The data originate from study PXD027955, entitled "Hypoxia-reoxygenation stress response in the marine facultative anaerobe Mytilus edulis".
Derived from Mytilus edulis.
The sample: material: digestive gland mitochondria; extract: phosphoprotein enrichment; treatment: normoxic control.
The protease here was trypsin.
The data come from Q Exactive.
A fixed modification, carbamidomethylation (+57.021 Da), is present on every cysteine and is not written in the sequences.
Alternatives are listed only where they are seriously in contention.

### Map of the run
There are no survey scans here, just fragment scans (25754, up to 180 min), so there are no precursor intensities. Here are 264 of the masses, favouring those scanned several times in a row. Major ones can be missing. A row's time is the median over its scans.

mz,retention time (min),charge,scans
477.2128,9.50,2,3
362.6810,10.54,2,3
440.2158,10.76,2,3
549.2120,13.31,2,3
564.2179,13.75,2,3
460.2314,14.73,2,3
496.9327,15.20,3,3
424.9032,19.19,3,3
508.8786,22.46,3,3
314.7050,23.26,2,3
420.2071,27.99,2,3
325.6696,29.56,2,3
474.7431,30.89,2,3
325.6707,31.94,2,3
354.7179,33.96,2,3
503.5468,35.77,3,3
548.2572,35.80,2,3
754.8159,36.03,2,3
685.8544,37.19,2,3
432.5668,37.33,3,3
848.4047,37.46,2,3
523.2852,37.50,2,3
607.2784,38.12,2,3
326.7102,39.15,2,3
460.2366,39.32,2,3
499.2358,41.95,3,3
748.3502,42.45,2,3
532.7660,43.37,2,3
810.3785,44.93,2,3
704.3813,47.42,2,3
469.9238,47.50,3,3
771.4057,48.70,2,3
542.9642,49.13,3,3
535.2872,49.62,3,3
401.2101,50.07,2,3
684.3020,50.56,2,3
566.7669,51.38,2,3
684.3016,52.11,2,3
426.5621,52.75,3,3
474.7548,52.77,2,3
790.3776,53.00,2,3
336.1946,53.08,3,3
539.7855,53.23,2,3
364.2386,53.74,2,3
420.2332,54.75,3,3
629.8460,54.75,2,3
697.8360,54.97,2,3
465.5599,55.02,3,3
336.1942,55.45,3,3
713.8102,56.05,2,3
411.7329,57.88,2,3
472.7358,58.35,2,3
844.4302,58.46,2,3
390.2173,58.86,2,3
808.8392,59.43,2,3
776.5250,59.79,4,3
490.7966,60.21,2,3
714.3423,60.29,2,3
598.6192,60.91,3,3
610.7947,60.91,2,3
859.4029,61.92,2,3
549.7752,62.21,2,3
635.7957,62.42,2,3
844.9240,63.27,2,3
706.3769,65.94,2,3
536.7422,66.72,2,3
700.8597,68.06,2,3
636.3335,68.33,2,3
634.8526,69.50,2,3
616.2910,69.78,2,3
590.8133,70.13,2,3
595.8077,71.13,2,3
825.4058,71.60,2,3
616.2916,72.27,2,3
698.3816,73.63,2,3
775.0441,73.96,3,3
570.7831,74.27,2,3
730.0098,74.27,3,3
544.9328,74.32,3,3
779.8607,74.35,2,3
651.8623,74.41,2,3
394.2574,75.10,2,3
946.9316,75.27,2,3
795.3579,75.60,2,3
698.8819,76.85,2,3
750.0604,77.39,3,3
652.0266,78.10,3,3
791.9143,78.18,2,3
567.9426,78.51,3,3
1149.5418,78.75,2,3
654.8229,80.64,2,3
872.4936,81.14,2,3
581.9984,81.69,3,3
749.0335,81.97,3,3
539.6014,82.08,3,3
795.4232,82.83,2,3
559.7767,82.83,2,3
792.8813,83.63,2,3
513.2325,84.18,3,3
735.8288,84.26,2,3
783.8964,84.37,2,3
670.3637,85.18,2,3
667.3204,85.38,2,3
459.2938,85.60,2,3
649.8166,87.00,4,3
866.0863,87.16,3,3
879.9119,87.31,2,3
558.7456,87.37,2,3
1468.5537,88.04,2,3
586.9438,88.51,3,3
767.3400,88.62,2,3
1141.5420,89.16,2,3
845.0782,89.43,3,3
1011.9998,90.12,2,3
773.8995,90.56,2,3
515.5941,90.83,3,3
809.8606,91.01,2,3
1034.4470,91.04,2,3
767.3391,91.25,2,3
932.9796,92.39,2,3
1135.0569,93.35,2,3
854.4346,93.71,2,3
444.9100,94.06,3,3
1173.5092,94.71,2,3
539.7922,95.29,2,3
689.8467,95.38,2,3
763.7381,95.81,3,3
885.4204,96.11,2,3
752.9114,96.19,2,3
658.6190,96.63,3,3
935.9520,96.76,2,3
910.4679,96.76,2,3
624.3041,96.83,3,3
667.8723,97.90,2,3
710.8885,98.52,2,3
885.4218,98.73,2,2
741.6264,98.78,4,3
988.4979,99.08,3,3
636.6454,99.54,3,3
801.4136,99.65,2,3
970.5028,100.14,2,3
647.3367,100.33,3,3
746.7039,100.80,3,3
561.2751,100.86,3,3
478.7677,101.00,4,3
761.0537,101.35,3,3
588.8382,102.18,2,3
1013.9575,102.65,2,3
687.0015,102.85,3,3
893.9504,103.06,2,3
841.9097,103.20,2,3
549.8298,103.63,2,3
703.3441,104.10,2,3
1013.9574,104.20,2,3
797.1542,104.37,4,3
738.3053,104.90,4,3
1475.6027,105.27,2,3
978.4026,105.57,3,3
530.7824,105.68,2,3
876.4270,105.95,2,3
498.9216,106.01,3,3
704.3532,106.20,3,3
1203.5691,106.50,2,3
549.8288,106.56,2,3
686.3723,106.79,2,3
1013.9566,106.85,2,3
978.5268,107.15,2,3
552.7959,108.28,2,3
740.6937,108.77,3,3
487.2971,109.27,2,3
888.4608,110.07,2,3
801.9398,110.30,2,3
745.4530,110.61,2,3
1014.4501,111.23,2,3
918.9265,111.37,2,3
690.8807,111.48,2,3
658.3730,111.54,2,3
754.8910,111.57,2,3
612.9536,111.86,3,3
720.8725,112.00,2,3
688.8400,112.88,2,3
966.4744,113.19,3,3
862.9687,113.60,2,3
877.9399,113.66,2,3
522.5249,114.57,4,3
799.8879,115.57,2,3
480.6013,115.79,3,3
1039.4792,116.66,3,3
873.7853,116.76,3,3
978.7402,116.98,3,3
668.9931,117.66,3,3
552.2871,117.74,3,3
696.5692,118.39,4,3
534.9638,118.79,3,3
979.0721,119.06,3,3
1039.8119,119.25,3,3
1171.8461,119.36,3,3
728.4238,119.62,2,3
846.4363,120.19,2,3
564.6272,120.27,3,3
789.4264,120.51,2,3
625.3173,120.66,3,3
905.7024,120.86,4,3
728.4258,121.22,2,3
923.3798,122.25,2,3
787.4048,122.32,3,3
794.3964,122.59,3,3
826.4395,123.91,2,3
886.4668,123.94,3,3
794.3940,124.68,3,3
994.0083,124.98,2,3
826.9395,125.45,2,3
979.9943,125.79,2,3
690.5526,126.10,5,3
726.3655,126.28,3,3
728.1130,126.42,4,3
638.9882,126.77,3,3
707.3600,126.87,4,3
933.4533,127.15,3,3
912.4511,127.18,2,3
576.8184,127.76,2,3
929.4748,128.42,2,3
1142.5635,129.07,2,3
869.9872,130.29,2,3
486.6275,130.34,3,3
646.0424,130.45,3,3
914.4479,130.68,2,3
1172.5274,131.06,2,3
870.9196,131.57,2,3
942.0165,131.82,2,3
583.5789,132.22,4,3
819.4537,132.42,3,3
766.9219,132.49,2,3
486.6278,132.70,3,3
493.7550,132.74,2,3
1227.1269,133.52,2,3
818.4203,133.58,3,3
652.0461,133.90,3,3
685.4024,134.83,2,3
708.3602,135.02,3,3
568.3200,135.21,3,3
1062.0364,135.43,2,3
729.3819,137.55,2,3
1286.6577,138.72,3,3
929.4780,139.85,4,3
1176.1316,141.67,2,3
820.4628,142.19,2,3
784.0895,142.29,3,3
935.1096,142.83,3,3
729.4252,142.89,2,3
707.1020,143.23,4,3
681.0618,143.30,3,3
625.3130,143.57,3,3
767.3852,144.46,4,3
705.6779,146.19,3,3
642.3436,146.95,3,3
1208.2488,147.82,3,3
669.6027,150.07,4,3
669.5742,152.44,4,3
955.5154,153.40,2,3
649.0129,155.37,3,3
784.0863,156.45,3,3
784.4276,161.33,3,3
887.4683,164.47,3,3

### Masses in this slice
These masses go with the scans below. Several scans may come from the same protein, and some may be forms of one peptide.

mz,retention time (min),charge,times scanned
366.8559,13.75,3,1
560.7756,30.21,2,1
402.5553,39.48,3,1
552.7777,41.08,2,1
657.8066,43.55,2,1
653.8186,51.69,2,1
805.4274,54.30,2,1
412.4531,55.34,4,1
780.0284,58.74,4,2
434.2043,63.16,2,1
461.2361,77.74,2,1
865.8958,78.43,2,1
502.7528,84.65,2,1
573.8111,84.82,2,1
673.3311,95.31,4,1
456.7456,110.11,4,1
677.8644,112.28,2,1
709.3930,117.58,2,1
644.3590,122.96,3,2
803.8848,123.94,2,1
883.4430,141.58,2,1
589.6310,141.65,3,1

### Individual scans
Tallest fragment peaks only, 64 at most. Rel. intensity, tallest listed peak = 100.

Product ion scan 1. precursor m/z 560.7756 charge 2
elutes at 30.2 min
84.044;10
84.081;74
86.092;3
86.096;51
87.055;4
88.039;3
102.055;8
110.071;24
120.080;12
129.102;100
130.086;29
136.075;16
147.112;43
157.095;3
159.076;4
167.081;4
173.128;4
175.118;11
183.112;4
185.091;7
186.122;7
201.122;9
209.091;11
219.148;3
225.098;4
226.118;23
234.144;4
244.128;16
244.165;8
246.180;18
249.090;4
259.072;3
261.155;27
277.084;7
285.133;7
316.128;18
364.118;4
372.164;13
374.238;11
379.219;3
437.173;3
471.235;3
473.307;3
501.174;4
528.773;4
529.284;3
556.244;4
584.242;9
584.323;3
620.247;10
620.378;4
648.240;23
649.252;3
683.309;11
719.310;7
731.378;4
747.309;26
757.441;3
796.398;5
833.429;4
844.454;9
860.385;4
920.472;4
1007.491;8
Ions assigned:
mz,ion
147.11,y1
261.16,y2
374.24,y3
473.31,y4
620.38,y5
379.22,y6++
277.08,b2
364.12,b3
501.17,b4
648.24,b5
747.31,b6
860.39,b7
129.10,y1-H2O
130.09,y1-NH3
244.13,y2-NH3
259.07,b2-H2O
437.17,b4-CH4SO
584.24,b5-CH4SO
683.31,b6-CH4SO
796.40,b7-CH4SO
249.09,a2
620.25,a5
719.31,a6
528.77,precursor-CH4SO++
225.10,internal SH
285.13,internal HF
372.16,internal SHF
471.24,internal SHFV
84.04,immonium E-H2O
84.08,immonium K-NH3
86.10,immonium L/I
87.06,immonium N
102.06,immonium E
110.07,immonium H
120.08,immonium F
Possible peptides:
1. M(+15.99)ESHFVINK (high)

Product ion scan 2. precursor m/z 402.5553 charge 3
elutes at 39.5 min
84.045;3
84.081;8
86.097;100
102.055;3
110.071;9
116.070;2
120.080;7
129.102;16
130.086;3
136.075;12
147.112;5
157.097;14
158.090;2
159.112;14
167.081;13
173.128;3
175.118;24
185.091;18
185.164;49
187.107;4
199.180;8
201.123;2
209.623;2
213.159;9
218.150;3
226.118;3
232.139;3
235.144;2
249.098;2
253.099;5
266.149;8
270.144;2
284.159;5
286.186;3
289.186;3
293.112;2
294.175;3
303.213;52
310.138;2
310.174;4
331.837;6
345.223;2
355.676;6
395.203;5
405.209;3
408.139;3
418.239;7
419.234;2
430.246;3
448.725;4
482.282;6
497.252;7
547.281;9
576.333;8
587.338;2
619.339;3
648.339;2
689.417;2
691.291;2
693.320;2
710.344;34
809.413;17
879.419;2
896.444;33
Ions assigned:
mz,ion
175.12,y1
303.21,y2
418.24,y3
209.62,y3++
547.28,y4
710.34,y5
355.68,y5++
809.41,y6
405.21,y6++
896.44,y7
448.73,y7++
497.25,y8++
331.84,y8+++
213.16,b2
158.09,y1-NH3
286.19,y2-NH3
693.32,y5-NH3
879.42,y7-NH3
185.16,a2
157.10,internal PS-CO
159.11,internal SV-CO
167.08,internal PS-H2O
185.09,internal PS
187.11,internal SV
266.15,internal VPS-H2O
284.16,internal VPS
293.11,internal YE
408.14,internal YED
691.29,internal PSVYED
84.05,immonium E-H2O
84.08,immonium K-NH3
86.10,immonium L/I
102.06,immonium E
136.08,immonium Y
Possible peptides:
1. IVPSVYEDKR (high)

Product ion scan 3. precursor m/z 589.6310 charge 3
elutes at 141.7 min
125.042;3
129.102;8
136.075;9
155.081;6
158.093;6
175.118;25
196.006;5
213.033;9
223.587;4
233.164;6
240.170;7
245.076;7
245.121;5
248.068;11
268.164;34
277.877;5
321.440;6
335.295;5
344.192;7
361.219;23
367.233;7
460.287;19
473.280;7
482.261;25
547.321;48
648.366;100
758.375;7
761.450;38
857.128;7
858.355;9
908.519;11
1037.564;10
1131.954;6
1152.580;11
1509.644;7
Ions assigned:
mz,ion
175.12,y1
361.22,y3
460.29,y4
547.32,y5
648.37,y6
761.45,y7
908.52,y8
1037.56,y9
1152.58,y10
248.07,b2
158.09,y1-NH3
245.12,y2-NH3
344.19,y3-NH3
155.08,internal PG
245.08,internal DE
268.16,internal PGI
367.23,internal PGIV
482.26,internal PGIVD
Possible peptides:
1. SCPGIVDEFLTSVVSR with an M+1 precursor (high)

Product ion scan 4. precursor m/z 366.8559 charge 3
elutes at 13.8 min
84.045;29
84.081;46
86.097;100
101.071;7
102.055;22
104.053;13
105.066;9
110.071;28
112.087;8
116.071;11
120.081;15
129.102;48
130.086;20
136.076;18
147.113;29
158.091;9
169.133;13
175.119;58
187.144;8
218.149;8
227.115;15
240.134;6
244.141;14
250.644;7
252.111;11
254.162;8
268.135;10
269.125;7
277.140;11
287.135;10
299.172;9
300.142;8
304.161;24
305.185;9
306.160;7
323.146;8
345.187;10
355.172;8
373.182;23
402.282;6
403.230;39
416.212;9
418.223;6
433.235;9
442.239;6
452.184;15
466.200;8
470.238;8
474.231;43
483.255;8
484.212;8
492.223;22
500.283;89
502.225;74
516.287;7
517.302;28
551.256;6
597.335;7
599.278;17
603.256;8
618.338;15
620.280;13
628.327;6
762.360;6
Ions assigned:
mz,ion
175.12,y1
304.16,y2
403.23,y3
500.28,y4
250.64,y4++
597.34,y5
299.17,y5++
244.14,b2
373.18,b3
502.23,b4
599.28,b5
300.14,b5++
158.09,y1-NH3
287.14,y2-NH3
483.26,y4-NH3
227.12,b2-NH3
355.17,b3-H2O
484.21,b4-H2O
345.19,a3
474.23,a4
84.05,immonium E-H2O
102.06,immonium E
112.09,immonium R-NH3
Possible peptides:
1. SREEPPVER (high)

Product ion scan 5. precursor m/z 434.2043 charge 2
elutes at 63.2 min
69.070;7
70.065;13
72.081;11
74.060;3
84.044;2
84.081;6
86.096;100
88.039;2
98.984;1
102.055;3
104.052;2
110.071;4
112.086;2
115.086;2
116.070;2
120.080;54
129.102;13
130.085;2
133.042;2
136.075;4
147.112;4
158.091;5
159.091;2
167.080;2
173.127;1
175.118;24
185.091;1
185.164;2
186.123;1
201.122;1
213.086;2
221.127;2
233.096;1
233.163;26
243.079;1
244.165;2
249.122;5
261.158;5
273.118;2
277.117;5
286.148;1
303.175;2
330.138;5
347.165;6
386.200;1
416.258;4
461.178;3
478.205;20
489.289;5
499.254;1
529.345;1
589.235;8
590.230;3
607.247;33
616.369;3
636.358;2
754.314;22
Ions assigned:
mz,ion
175.12,y1
347.17,y3
478.21,y4
607.25,y5
754.31,y6
261.16,b2
158.09,y1-NH3
273.12,y2-NH3
330.14,y3-NH3
461.18,y4-NH3
589.24,y5-H2O
233.16,a2
249.12,internal FE-CO
277.12,internal FE
84.04,immonium E-H2O
86.10,immonium L/I
88.04,immonium D
102.06,immonium E
104.05,immonium M
112.09,immonium R-NH3
120.08,immonium F
Possible peptides:
1. IFEMGDR (high)

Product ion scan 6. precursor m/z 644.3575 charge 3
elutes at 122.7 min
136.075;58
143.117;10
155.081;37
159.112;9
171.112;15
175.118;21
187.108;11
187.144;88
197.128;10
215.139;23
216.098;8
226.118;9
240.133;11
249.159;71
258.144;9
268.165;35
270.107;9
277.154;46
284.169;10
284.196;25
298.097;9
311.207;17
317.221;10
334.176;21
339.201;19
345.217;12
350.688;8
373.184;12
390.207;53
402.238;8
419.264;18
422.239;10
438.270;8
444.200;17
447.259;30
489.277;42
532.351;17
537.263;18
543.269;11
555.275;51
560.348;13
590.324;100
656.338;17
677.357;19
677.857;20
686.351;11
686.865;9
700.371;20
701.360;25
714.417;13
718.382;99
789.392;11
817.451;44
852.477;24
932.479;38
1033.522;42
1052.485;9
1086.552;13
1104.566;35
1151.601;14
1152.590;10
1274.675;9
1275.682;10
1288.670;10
Ions assigned:
mz,ion
175.12,y1
390.21,y3
489.28,y4
590.32,y5
718.38,y6
817.45,y7
932.48,y8
1033.52,y9
1104.57,y10
1274.68,y12
277.15,b2
447.26,b4
560.35,b5
714.42,b7
373.18,y3-NH3
700.37,y6-H2O
701.36,y6-NH3
350.69,y6-H2O++
1086.55,y10-H2O
677.36,y13-H2O++
249.16,a2
419.26,a4
532.35,a5
143.12,internal IG-CO
155.08,internal PG
159.11,internal VS-CO
171.11,internal IG
187.11,internal VS
216.10,internal SQ
268.17,internal GLP
284.20,internal IGL
334.18,internal YIG
339.20,internal PGLA
555.28,internal PGLATD
136.08,immonium Y
677.86,y13-H2O++ iso1
1275.68,y12 iso1
Possible peptides:
1. LYIGLPGLATDVQTVSQR (high)

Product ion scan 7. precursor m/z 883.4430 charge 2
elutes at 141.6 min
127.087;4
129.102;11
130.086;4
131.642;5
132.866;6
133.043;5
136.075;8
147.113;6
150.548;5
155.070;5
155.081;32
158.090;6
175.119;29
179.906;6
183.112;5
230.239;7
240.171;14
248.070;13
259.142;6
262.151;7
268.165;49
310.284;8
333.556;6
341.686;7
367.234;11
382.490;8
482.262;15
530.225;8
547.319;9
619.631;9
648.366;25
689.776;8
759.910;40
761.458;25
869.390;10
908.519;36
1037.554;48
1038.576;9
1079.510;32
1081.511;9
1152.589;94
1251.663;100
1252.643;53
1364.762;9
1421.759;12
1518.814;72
Ions assigned:
mz,ion
175.12,y1
262.15,y2
547.32,y5
648.37,y6
908.52,y8
1037.55,y9
1152.59,y10
1251.66,y11
1421.76,y13
1518.81,y14
759.91,y14++
248.07,b2
158.09,y1-NH3
127.09,internal PG-CO
155.08,internal PG
268.17,internal PGI
367.23,internal PGIV
482.26,internal PGIVD
133.04,immonium C(cam)
Possible peptides:
1. SCPGIVDEFLTSVVSR (high)

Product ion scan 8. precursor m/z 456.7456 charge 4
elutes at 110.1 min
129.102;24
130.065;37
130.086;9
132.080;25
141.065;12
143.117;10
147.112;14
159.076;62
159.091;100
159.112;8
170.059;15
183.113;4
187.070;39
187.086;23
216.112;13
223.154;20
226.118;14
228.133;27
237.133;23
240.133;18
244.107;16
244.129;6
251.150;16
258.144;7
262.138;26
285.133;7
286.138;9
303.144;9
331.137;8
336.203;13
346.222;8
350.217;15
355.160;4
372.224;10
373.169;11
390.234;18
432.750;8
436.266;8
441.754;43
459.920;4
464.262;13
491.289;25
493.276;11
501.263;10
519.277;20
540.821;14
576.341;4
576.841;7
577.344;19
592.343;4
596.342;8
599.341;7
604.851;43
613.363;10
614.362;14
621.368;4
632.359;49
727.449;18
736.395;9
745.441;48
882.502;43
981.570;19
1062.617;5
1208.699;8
Ions assigned:
mz,ion
147.11,y1
262.14,y2
390.23,y3
519.28,y4
632.36,y5
745.44,y6
882.50,y7
441.75,y7++
981.57,y8
491.29,y8++
540.82,y9++
576.34,y10++
1208.70,y11
604.85,y11++
187.07,b2
286.14,b3
373.17,b4
129.10,y1-H2O
130.09,y1-NH3
244.13,y2-H2O
372.22,y3-H2O
501.26,y4-H2O
432.75,y7-H2O++
1062.62,y9-H2O
596.34,y11-NH3++
355.16,b4-H2O
159.08,a2
258.14,a3
216.11,internal GW-CO
223.15,internal HI-CO
228.13,internal GAV
237.13,internal VH
244.11,internal GW
251.15,internal HI
331.14,internal SGW
336.20,internal VVH
350.22,internal VHI
493.28,internal HIIE
159.09,immonium W
Possible peptides:
1. DAVSGWGAVVHIIEKDK (high)

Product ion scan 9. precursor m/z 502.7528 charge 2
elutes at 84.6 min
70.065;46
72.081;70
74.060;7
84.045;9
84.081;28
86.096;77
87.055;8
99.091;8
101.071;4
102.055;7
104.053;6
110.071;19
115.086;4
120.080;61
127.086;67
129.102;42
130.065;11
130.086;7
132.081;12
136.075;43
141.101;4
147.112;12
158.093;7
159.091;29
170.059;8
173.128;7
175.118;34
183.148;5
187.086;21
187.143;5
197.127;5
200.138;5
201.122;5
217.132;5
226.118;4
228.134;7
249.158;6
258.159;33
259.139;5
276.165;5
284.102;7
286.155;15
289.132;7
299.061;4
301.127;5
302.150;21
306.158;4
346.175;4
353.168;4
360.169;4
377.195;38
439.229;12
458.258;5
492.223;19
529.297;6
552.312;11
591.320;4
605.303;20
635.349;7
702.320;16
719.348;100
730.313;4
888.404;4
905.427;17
Ions assigned:
mz,ion
175.12,y1
306.16,y2
377.20,y3
492.22,y4
605.30,y5
719.35,y6
905.43,y7
286.16,b2
158.09,y1-NH3
289.13,y2-NH3
360.17,y3-NH3
702.32,y6-NH3
888.40,y7-NH3
258.16,a2
200.14,internal NL-CO
228.13,internal NL
301.13,internal WN
72.08,immonium V
86.10,immonium L/I
87.06,immonium N
104.05,immonium M
159.09,immonium W
Possible peptides:
1. VWNLDAMR (high)

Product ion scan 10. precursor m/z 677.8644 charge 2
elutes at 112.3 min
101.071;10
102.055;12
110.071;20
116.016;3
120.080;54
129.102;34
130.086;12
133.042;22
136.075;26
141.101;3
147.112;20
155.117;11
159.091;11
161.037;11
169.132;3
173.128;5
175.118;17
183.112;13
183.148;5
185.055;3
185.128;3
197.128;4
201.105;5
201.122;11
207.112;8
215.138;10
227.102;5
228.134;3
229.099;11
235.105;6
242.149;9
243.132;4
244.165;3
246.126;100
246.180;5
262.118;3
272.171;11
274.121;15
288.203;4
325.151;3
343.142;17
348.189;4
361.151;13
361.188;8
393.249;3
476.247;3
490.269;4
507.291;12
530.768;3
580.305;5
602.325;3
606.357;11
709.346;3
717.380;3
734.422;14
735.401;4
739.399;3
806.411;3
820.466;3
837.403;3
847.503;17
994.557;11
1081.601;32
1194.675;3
Ions assigned:
mz,ion
147.11,y1
246.18,y2
393.25,y3
507.29,y4
606.36,y5
734.42,y6
847.50,y7
994.56,y8
1081.60,y9
1194.68,y10
274.12,b2
361.15,b3
129.10,y1-H2O
130.09,y1-NH3
490.27,y4-NH3
717.38,y6-NH3
343.14,b3-H2O
133.04,a1
246.13,a2
173.13,internal LS-CO
183.11,internal LS-H2O
201.12,internal LS
207.11,internal SF-CO
228.13,internal QV
235.11,internal SF
242.15,internal LQ
262.12,internal NF
348.19,internal LSF
476.25,internal SFLQ
101.07,immonium Q
120.08,immonium F
Possible peptides:
1. CLSFLQVNFVK (high)

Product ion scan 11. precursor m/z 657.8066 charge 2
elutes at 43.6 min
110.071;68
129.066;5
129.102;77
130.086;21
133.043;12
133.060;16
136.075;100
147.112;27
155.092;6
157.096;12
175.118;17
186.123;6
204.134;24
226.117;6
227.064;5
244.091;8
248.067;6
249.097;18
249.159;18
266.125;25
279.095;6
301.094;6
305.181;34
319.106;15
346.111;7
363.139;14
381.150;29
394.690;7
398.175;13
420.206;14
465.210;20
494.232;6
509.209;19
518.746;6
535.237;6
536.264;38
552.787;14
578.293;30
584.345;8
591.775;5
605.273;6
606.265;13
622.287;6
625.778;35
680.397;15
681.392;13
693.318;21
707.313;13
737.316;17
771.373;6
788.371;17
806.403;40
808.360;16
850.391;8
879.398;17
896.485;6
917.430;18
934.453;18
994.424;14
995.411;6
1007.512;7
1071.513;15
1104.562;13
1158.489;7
Ions assigned:
mz,ion
147.11,y1
204.13,y2
305.18,y3
465.21,y4
578.29,y5
693.32,y6
806.40,y7
934.45,y8
1071.51,y9
536.26,y9++
244.09,b2
381.15,b3
509.21,b4
622.29,b5
737.32,b6
850.39,b7
129.10,y1-H2O
130.09,y1-NH3
186.12,y2-H2O
917.43,y8-NH3
591.78,y10-NH3++
227.06,b2-NH3
363.14,b3-H2O
266.13,internal QH
301.09,internal CTG-H2O
319.11,internal CTG
494.23,internal HQLD
110.07,immonium H
133.04,immonium C(cam)
Possible peptides:
1. DQHQLDLCTGK (high)

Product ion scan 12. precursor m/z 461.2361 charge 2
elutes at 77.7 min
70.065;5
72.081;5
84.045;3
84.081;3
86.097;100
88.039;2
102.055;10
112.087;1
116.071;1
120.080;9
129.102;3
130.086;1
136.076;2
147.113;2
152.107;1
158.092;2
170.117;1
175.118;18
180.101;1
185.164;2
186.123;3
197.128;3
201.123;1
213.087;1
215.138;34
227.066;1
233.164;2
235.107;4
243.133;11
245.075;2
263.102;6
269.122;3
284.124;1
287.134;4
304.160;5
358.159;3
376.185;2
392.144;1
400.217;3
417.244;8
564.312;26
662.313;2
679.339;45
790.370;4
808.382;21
Ions assigned:
mz,ion
175.12,y1
304.16,y2
417.24,y3
564.31,y4
679.34,y5
808.38,y6
243.13,b2
358.16,b3
158.09,y1-NH3
287.13,y2-NH3
400.22,y3-NH3
662.31,y5-NH3
790.37,y6-H2O
215.14,a2
227.07,internal ED-H2O
235.11,internal DF-CO
245.08,internal ED
263.10,internal DF
376.19,internal DFL
392.14,internal EDF
84.05,immonium E-H2O
86.10,immonium L/I
88.04,immonium D
102.06,immonium E
112.09,immonium R-NH3
120.08,immonium F
Possible peptides:
1. LEDFLER (high)

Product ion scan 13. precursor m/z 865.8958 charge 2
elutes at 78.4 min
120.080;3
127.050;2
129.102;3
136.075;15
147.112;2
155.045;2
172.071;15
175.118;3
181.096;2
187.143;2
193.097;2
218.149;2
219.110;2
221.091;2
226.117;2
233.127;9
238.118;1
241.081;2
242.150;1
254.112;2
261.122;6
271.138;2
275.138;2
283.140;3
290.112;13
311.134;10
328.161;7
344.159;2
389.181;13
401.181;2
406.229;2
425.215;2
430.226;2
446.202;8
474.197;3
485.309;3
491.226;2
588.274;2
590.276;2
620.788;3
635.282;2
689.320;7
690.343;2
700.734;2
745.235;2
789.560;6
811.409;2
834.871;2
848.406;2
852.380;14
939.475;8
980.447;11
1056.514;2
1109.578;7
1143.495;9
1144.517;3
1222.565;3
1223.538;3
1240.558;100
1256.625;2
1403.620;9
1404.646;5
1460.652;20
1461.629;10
Ions assigned:
mz,ion
175.12,y1
425.22,y3
689.32,y5
852.38,y6
980.45,y7
1240.56,y9
620.79,y9++
1403.62,y10
1460.65,y11
172.07,b2
271.14,b3
328.16,b4
491.23,b5
588.27,b6
1143.50,b10
1222.57,y9-H2O
1223.54,y9-NH3
155.05,b2-NH3
254.11,b3-NH3
311.13,b4-NH3
474.20,b5-NH3
193.10,internal GY-CO
221.09,internal GY
233.13,internal YP-CO
261.12,internal YP
389.18,internal PYQ
136.08,immonium Y
Possible peptides:
1. GNVGYPYQYTYSYR (high)

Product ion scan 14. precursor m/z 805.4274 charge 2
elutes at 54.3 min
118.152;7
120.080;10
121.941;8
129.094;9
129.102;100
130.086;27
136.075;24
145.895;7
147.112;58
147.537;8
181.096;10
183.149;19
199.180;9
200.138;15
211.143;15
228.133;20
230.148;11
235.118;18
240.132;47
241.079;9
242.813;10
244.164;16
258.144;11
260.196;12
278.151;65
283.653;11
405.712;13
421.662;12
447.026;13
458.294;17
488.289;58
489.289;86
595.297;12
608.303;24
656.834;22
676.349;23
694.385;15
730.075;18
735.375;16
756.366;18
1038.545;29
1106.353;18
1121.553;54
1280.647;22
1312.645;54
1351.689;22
Ions assigned: none made
Possible peptides: none found

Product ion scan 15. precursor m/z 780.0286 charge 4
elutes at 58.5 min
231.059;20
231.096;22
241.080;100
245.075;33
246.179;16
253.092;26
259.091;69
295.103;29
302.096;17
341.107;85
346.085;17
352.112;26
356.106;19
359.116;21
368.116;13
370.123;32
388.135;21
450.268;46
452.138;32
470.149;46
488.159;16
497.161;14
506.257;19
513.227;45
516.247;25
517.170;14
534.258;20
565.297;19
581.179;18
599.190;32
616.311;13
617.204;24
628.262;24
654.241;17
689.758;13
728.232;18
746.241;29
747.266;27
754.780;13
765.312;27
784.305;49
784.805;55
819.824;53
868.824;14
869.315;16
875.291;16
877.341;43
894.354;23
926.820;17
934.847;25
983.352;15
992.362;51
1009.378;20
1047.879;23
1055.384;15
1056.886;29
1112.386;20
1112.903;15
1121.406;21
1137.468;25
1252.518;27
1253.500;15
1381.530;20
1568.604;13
Ions assigned: none made
Possible peptides: no confident match

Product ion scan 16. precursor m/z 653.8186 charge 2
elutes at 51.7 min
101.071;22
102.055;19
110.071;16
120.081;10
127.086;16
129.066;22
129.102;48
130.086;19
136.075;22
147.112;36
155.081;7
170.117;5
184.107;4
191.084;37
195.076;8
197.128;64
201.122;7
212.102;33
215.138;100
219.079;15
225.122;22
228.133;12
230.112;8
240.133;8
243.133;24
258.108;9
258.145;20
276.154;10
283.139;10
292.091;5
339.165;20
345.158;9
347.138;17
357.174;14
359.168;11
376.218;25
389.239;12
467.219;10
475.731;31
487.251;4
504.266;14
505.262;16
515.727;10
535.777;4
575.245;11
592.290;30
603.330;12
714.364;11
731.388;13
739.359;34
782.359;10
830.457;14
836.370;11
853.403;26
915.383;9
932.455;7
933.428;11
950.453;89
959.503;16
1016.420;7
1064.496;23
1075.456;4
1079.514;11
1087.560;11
Ions assigned:
mz,ion
147.11,y1
376.22,y3
505.26,y4
592.29,y5
739.36,y6
853.40,y7
950.45,y8
475.73,y8++
1064.50,y9
243.13,b2
357.17,b3
129.10,y1-H2O
130.09,y1-NH3
258.15,y2-NH3
487.25,y4-H2O
836.37,y7-NH3
933.43,y8-NH3
467.22,y8-NH3++
225.12,b2-H2O
339.17,b3-H2O
102.06,a1
215.14,a2
184.11,internal NP-CO
212.10,internal NP
228.13,internal IN
230.11,internal TQ
359.17,internal PNF
575.25,internal PNFSE
101.07,immonium Q
120.08,immonium F
Possible peptides:
1. EINPNFSETQK (high)

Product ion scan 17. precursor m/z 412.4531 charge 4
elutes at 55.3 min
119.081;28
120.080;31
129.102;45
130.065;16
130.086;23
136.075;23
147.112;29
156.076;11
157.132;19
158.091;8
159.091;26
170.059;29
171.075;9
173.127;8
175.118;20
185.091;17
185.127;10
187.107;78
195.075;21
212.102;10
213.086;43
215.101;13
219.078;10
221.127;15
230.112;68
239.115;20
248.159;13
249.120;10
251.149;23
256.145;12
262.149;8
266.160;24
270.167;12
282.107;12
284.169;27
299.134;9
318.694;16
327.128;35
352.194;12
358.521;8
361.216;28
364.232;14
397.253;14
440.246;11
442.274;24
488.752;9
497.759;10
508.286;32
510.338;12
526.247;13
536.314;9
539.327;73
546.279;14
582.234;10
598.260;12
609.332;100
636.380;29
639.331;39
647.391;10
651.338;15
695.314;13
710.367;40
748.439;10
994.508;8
Ions assigned:
mz,ion
147.11,y1
284.17,y2
397.25,y3
510.34,y4
647.39,y5
748.44,y6
440.25,y7++
994.51,y8
497.76,y8++
546.28,y9++
230.11,b2
129.10,y1-H2O
130.09,y1-NH3
266.16,y2-H2O
488.75,y8-H2O++
212.10,b2-H2O
213.09,b2-NH3
327.13,internal PDN
352.19,internal THL
364.23,internal HLI
582.23,internal PDMTH
695.31,internal PDMTHL
Possible peptides:
1. TQPDNPDMTHLIHK (high)

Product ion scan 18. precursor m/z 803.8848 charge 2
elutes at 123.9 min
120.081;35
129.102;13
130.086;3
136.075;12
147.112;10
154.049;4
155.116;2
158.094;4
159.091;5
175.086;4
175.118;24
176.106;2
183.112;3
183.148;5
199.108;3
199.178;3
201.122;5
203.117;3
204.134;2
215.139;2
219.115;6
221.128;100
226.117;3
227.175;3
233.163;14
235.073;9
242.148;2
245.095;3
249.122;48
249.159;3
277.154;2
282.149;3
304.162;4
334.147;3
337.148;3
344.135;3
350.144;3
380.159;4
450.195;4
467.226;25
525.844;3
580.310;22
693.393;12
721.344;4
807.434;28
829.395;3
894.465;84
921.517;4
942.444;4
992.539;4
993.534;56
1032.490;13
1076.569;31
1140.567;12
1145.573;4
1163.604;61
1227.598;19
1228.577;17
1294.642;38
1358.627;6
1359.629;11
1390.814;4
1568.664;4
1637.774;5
Ions assigned:
mz,ion
175.12,y1
304.16,y2
467.23,y3
580.31,y4
693.39,y5
807.43,y6
894.47,y7
993.53,y8
1140.57,y9
1227.60,y10
1358.63,y11
249.12,b2
380.16,b3
158.09,y1-NH3
450.20,y3-NH3
1076.57,y9-CH4SO
1163.60,y10-CH4SO
1294.64,y11-CH4SO
221.13,a2
199.18,internal LL-CO
227.18,internal LL
235.07,internal SM(+15.99)
249.16,internal LY-CO
277.15,internal LY
120.08,immonium F
136.08,immonium Y
Possible peptides:
1. TFMSM(+15.99)VSNLLYER (high)

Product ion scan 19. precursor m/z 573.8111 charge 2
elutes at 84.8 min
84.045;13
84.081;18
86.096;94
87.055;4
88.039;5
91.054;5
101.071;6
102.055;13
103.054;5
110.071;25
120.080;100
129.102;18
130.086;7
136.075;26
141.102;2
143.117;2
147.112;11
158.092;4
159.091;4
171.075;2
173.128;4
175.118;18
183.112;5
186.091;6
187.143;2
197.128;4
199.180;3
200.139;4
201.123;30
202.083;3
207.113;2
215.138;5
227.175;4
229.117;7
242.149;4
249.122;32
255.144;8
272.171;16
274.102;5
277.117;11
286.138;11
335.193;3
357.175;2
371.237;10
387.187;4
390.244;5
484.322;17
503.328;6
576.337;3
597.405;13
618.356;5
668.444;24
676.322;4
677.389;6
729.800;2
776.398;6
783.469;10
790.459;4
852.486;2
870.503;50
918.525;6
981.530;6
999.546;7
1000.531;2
Ions assigned:
mz,ion
175.12,y1
272.17,y2
371.24,y3
484.32,y4
597.41,y5
668.44,y6
783.47,y7
870.50,y8
999.55,y9
277.12,b2
158.09,y1-NH3
255.14,y2-NH3
852.49,y8-H2O
981.53,y9-H2O
249.12,a2
197.13,internal VP
199.18,internal LL-CO
227.18,internal LL
274.10,internal SDA
387.19,internal SDAL
84.05,immonium E-H2O
86.10,immonium L/I
88.04,immonium D
102.06,immonium E
120.08,immonium F
Possible peptides:
1. FESDALLVPR (high)

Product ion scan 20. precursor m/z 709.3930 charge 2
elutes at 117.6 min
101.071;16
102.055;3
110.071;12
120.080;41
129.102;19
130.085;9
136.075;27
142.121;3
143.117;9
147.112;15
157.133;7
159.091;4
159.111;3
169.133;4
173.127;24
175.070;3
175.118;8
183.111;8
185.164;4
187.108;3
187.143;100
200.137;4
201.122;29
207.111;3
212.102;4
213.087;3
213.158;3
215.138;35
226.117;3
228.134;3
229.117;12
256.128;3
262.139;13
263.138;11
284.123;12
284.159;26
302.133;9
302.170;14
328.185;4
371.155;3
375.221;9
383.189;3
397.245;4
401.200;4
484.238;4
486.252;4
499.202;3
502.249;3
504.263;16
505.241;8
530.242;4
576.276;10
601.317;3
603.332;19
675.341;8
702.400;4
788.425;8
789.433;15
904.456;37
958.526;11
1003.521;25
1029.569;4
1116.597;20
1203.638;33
Ions assigned:
mz,ion
147.11,y1
262.14,y2
375.22,y3
504.26,y4
603.33,y5
702.40,y6
789.43,y7
904.46,y8
1003.52,y9
1203.64,y11
215.14,b2
302.17,b3
129.10,y1-H2O
130.09,y1-NH3
486.25,y4-H2O
284.16,b3-H2O
397.25,b4-H2O
187.14,a2
159.11,internal SV-CO
173.13,internal LS-CO
183.11,internal LS-H2O
185.16,internal LV-CO
187.11,internal SV
201.12,internal LS
213.16,internal LV
229.12,internal VE
284.12,internal VDS-H2O
302.13,internal VDS
328.19,internal LVD
401.20,internal VDSV
102.06,immonium E
Possible peptides:
1. TLSLVDSVVELDK (high)

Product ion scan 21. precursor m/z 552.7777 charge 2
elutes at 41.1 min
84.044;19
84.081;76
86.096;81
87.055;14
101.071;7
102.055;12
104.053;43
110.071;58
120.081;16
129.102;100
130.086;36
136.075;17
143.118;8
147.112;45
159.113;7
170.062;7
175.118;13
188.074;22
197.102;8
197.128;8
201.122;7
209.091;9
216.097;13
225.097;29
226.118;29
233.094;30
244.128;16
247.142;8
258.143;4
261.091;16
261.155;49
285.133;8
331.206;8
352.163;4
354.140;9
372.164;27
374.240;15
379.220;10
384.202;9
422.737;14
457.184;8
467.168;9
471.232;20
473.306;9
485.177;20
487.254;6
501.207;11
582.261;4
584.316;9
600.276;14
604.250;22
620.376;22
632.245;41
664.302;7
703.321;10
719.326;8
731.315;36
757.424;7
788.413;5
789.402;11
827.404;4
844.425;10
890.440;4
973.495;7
Compared with scan 1, the neutral mass is about 16.00 Da lighter. The peaks in common include scan 1's y1, y2, y3, y4, y5 and y6++. Moved by the same mass: that scan's b2 to 261.09, b4 to 485.18, b5 to 632.25, b6 to 731.32.
Ions assigned:
mz,ion
147.11,y1
261.16,y2
374.24,y3
473.31,y4
620.38,y5
757.42,y6
379.22,y6++
422.74,y7++
973.50,y8
487.25,y8++
261.09,b2
485.18,b4
632.25,b5
731.32,b6
129.10,y1-H2O
130.09,y1-NH3
244.13,y2-NH3
467.17,b4-H2O
233.09,a2
457.18,a4
604.25,a5
703.32,a6
197.10,internal SH-CO
225.10,internal SH
247.14,internal FV
285.13,internal HF
354.14,internal ESH
372.16,internal SHF
384.20,internal HFV
471.23,internal SHFV
501.21,internal ESHF
84.04,immonium E-H2O
84.08,immonium K-NH3
86.10,immonium L/I
87.06,immonium N
102.06,immonium E
104.05,immonium M
110.07,immonium H
120.08,immonium F
Possible peptides:
1. MESHFVINK (high)

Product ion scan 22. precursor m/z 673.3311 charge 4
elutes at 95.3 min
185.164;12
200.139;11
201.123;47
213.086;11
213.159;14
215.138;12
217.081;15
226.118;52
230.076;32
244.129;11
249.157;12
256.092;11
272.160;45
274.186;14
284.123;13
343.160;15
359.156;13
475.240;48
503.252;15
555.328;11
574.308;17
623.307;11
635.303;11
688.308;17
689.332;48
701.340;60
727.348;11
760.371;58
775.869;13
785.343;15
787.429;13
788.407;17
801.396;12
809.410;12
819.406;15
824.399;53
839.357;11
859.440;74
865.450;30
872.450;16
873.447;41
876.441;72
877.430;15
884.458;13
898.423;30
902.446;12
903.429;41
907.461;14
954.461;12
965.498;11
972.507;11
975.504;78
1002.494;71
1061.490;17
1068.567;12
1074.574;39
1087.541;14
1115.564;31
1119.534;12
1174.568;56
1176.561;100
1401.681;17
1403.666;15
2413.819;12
Ions assigned:
mz,ion
475.24,y3
574.31,y4
788.41,y6
903.43,y7
1002.49,y8
1176.56,y10
1401.68,y12
701.34,y12++
244.13,b2
359.16,b3
688.31,b6
801.40,b7
902.45,b8
1174.57,b11
226.12,b2-H2O
272.16,internal LTG
Possible peptides:
1. DKDISELTGQSLPQSSVDDVVYHR with an M+2 precursor (fairly high)

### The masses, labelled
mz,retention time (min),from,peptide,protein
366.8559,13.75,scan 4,SREEPPVER,non-specific serine/threonine protein kinase (A0A8S3VAQ7)
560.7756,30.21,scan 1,M(+15.99)ESHFVINK,ERGIC1 (A0A8S3QZH7)
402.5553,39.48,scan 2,IVPSVYEDKR,ERGIC1 (A0A8S3QZH7)
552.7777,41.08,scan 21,MESHFVINK,ERGIC1 (A0A8S3QZH7)
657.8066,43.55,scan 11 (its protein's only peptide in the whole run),DQHQLDLCTGK,CD151 (A0A8S3Q701) (rests on one peptide)
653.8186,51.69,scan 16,EINPNFSETQK,Arpin (A0A8S3U5H9)
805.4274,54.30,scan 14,unknown,-
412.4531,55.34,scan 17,TQPDNPDMTHLIHK,ERGIC1 (A0A8S3QZH7)
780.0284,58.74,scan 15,unknown,-
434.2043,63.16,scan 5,IFEMGDR,Proteasome subunit beta (A0A8S3PRZ5)
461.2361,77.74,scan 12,LEDFLER,Small ribosomal subunit protein uS4 (A0A8S3SK82)
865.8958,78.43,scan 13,GNVGYPYQYTYSYR,ERGIC1 (A0A8S3QZH7)
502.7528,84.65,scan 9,VWNLDAMR,ECI1_2 (A0A8S3V8X7)
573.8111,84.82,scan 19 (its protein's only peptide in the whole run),FESDALLVPR,APP (A0A8S3RNC5) (rests on one peptide)
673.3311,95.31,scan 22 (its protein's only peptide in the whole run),DKDISELTGQSLPQSSVDDVVYHR with an M+2 precursor,non-specific serine/threonine protein kinase (A0A8S3Q8T6) (rests on one peptide)
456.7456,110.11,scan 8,DAVSGWGAVVHIIEKDK,Proteasome subunit beta (A0A8S3PRZ5)
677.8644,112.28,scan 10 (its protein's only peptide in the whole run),CLSFLQVNFVK,OAS (A0A8S3T1I2) (rests on one peptide)
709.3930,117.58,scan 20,TLSLVDSVVELDK,ECI1_2 (A0A8S3V8X7)
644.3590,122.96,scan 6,LYIGLPGLATDVQTVSQR,Proteasome subunit beta (A0A8S3PRZ5)
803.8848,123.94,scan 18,TFMSM(+15.99)VSNLLYER,Proteasome subunit beta (A0A8S3PRZ5)
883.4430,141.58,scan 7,SCPGIVDEFLTSVVSR,non-specific serine/threonine protein kinase (A0A8S3VAQ7)
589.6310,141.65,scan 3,SCPGIVDEFLTSVVSR with an M+1 precursor,non-specific serine/threonine protein kinase (A0A8S3VAQ7)

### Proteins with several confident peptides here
- Scans 1, 2, 13, 17 and 21: 4 peptides of ERGIC1 (MEDL_16667, A0A8S3QZH7). These scans cover residues 116-124, 138-151 and 191-214 of its 325 residues.
- Scans 3, 4 and 7: 2 peptides of non-specific serine/threonine protein kinase (MEDL_63589, A0A8S3VAQ7). These scans cover residues 9-17 and 547-562 of its 584 residues.
- Scans 5, 6, 8 and 18: 4 peptides of Proteasome subunit beta (MEDL_2024, A0A8S3PRZ5). These scans cover residues 42-66, 86-98 and 178-194 of its 205 residues.
- Scans 9 and 20: 2 peptides of ECI1_2 (MEDL_64476, A0A8S3V8X7). These scans cover residues 153-160 and 176-188 of its 228 residues.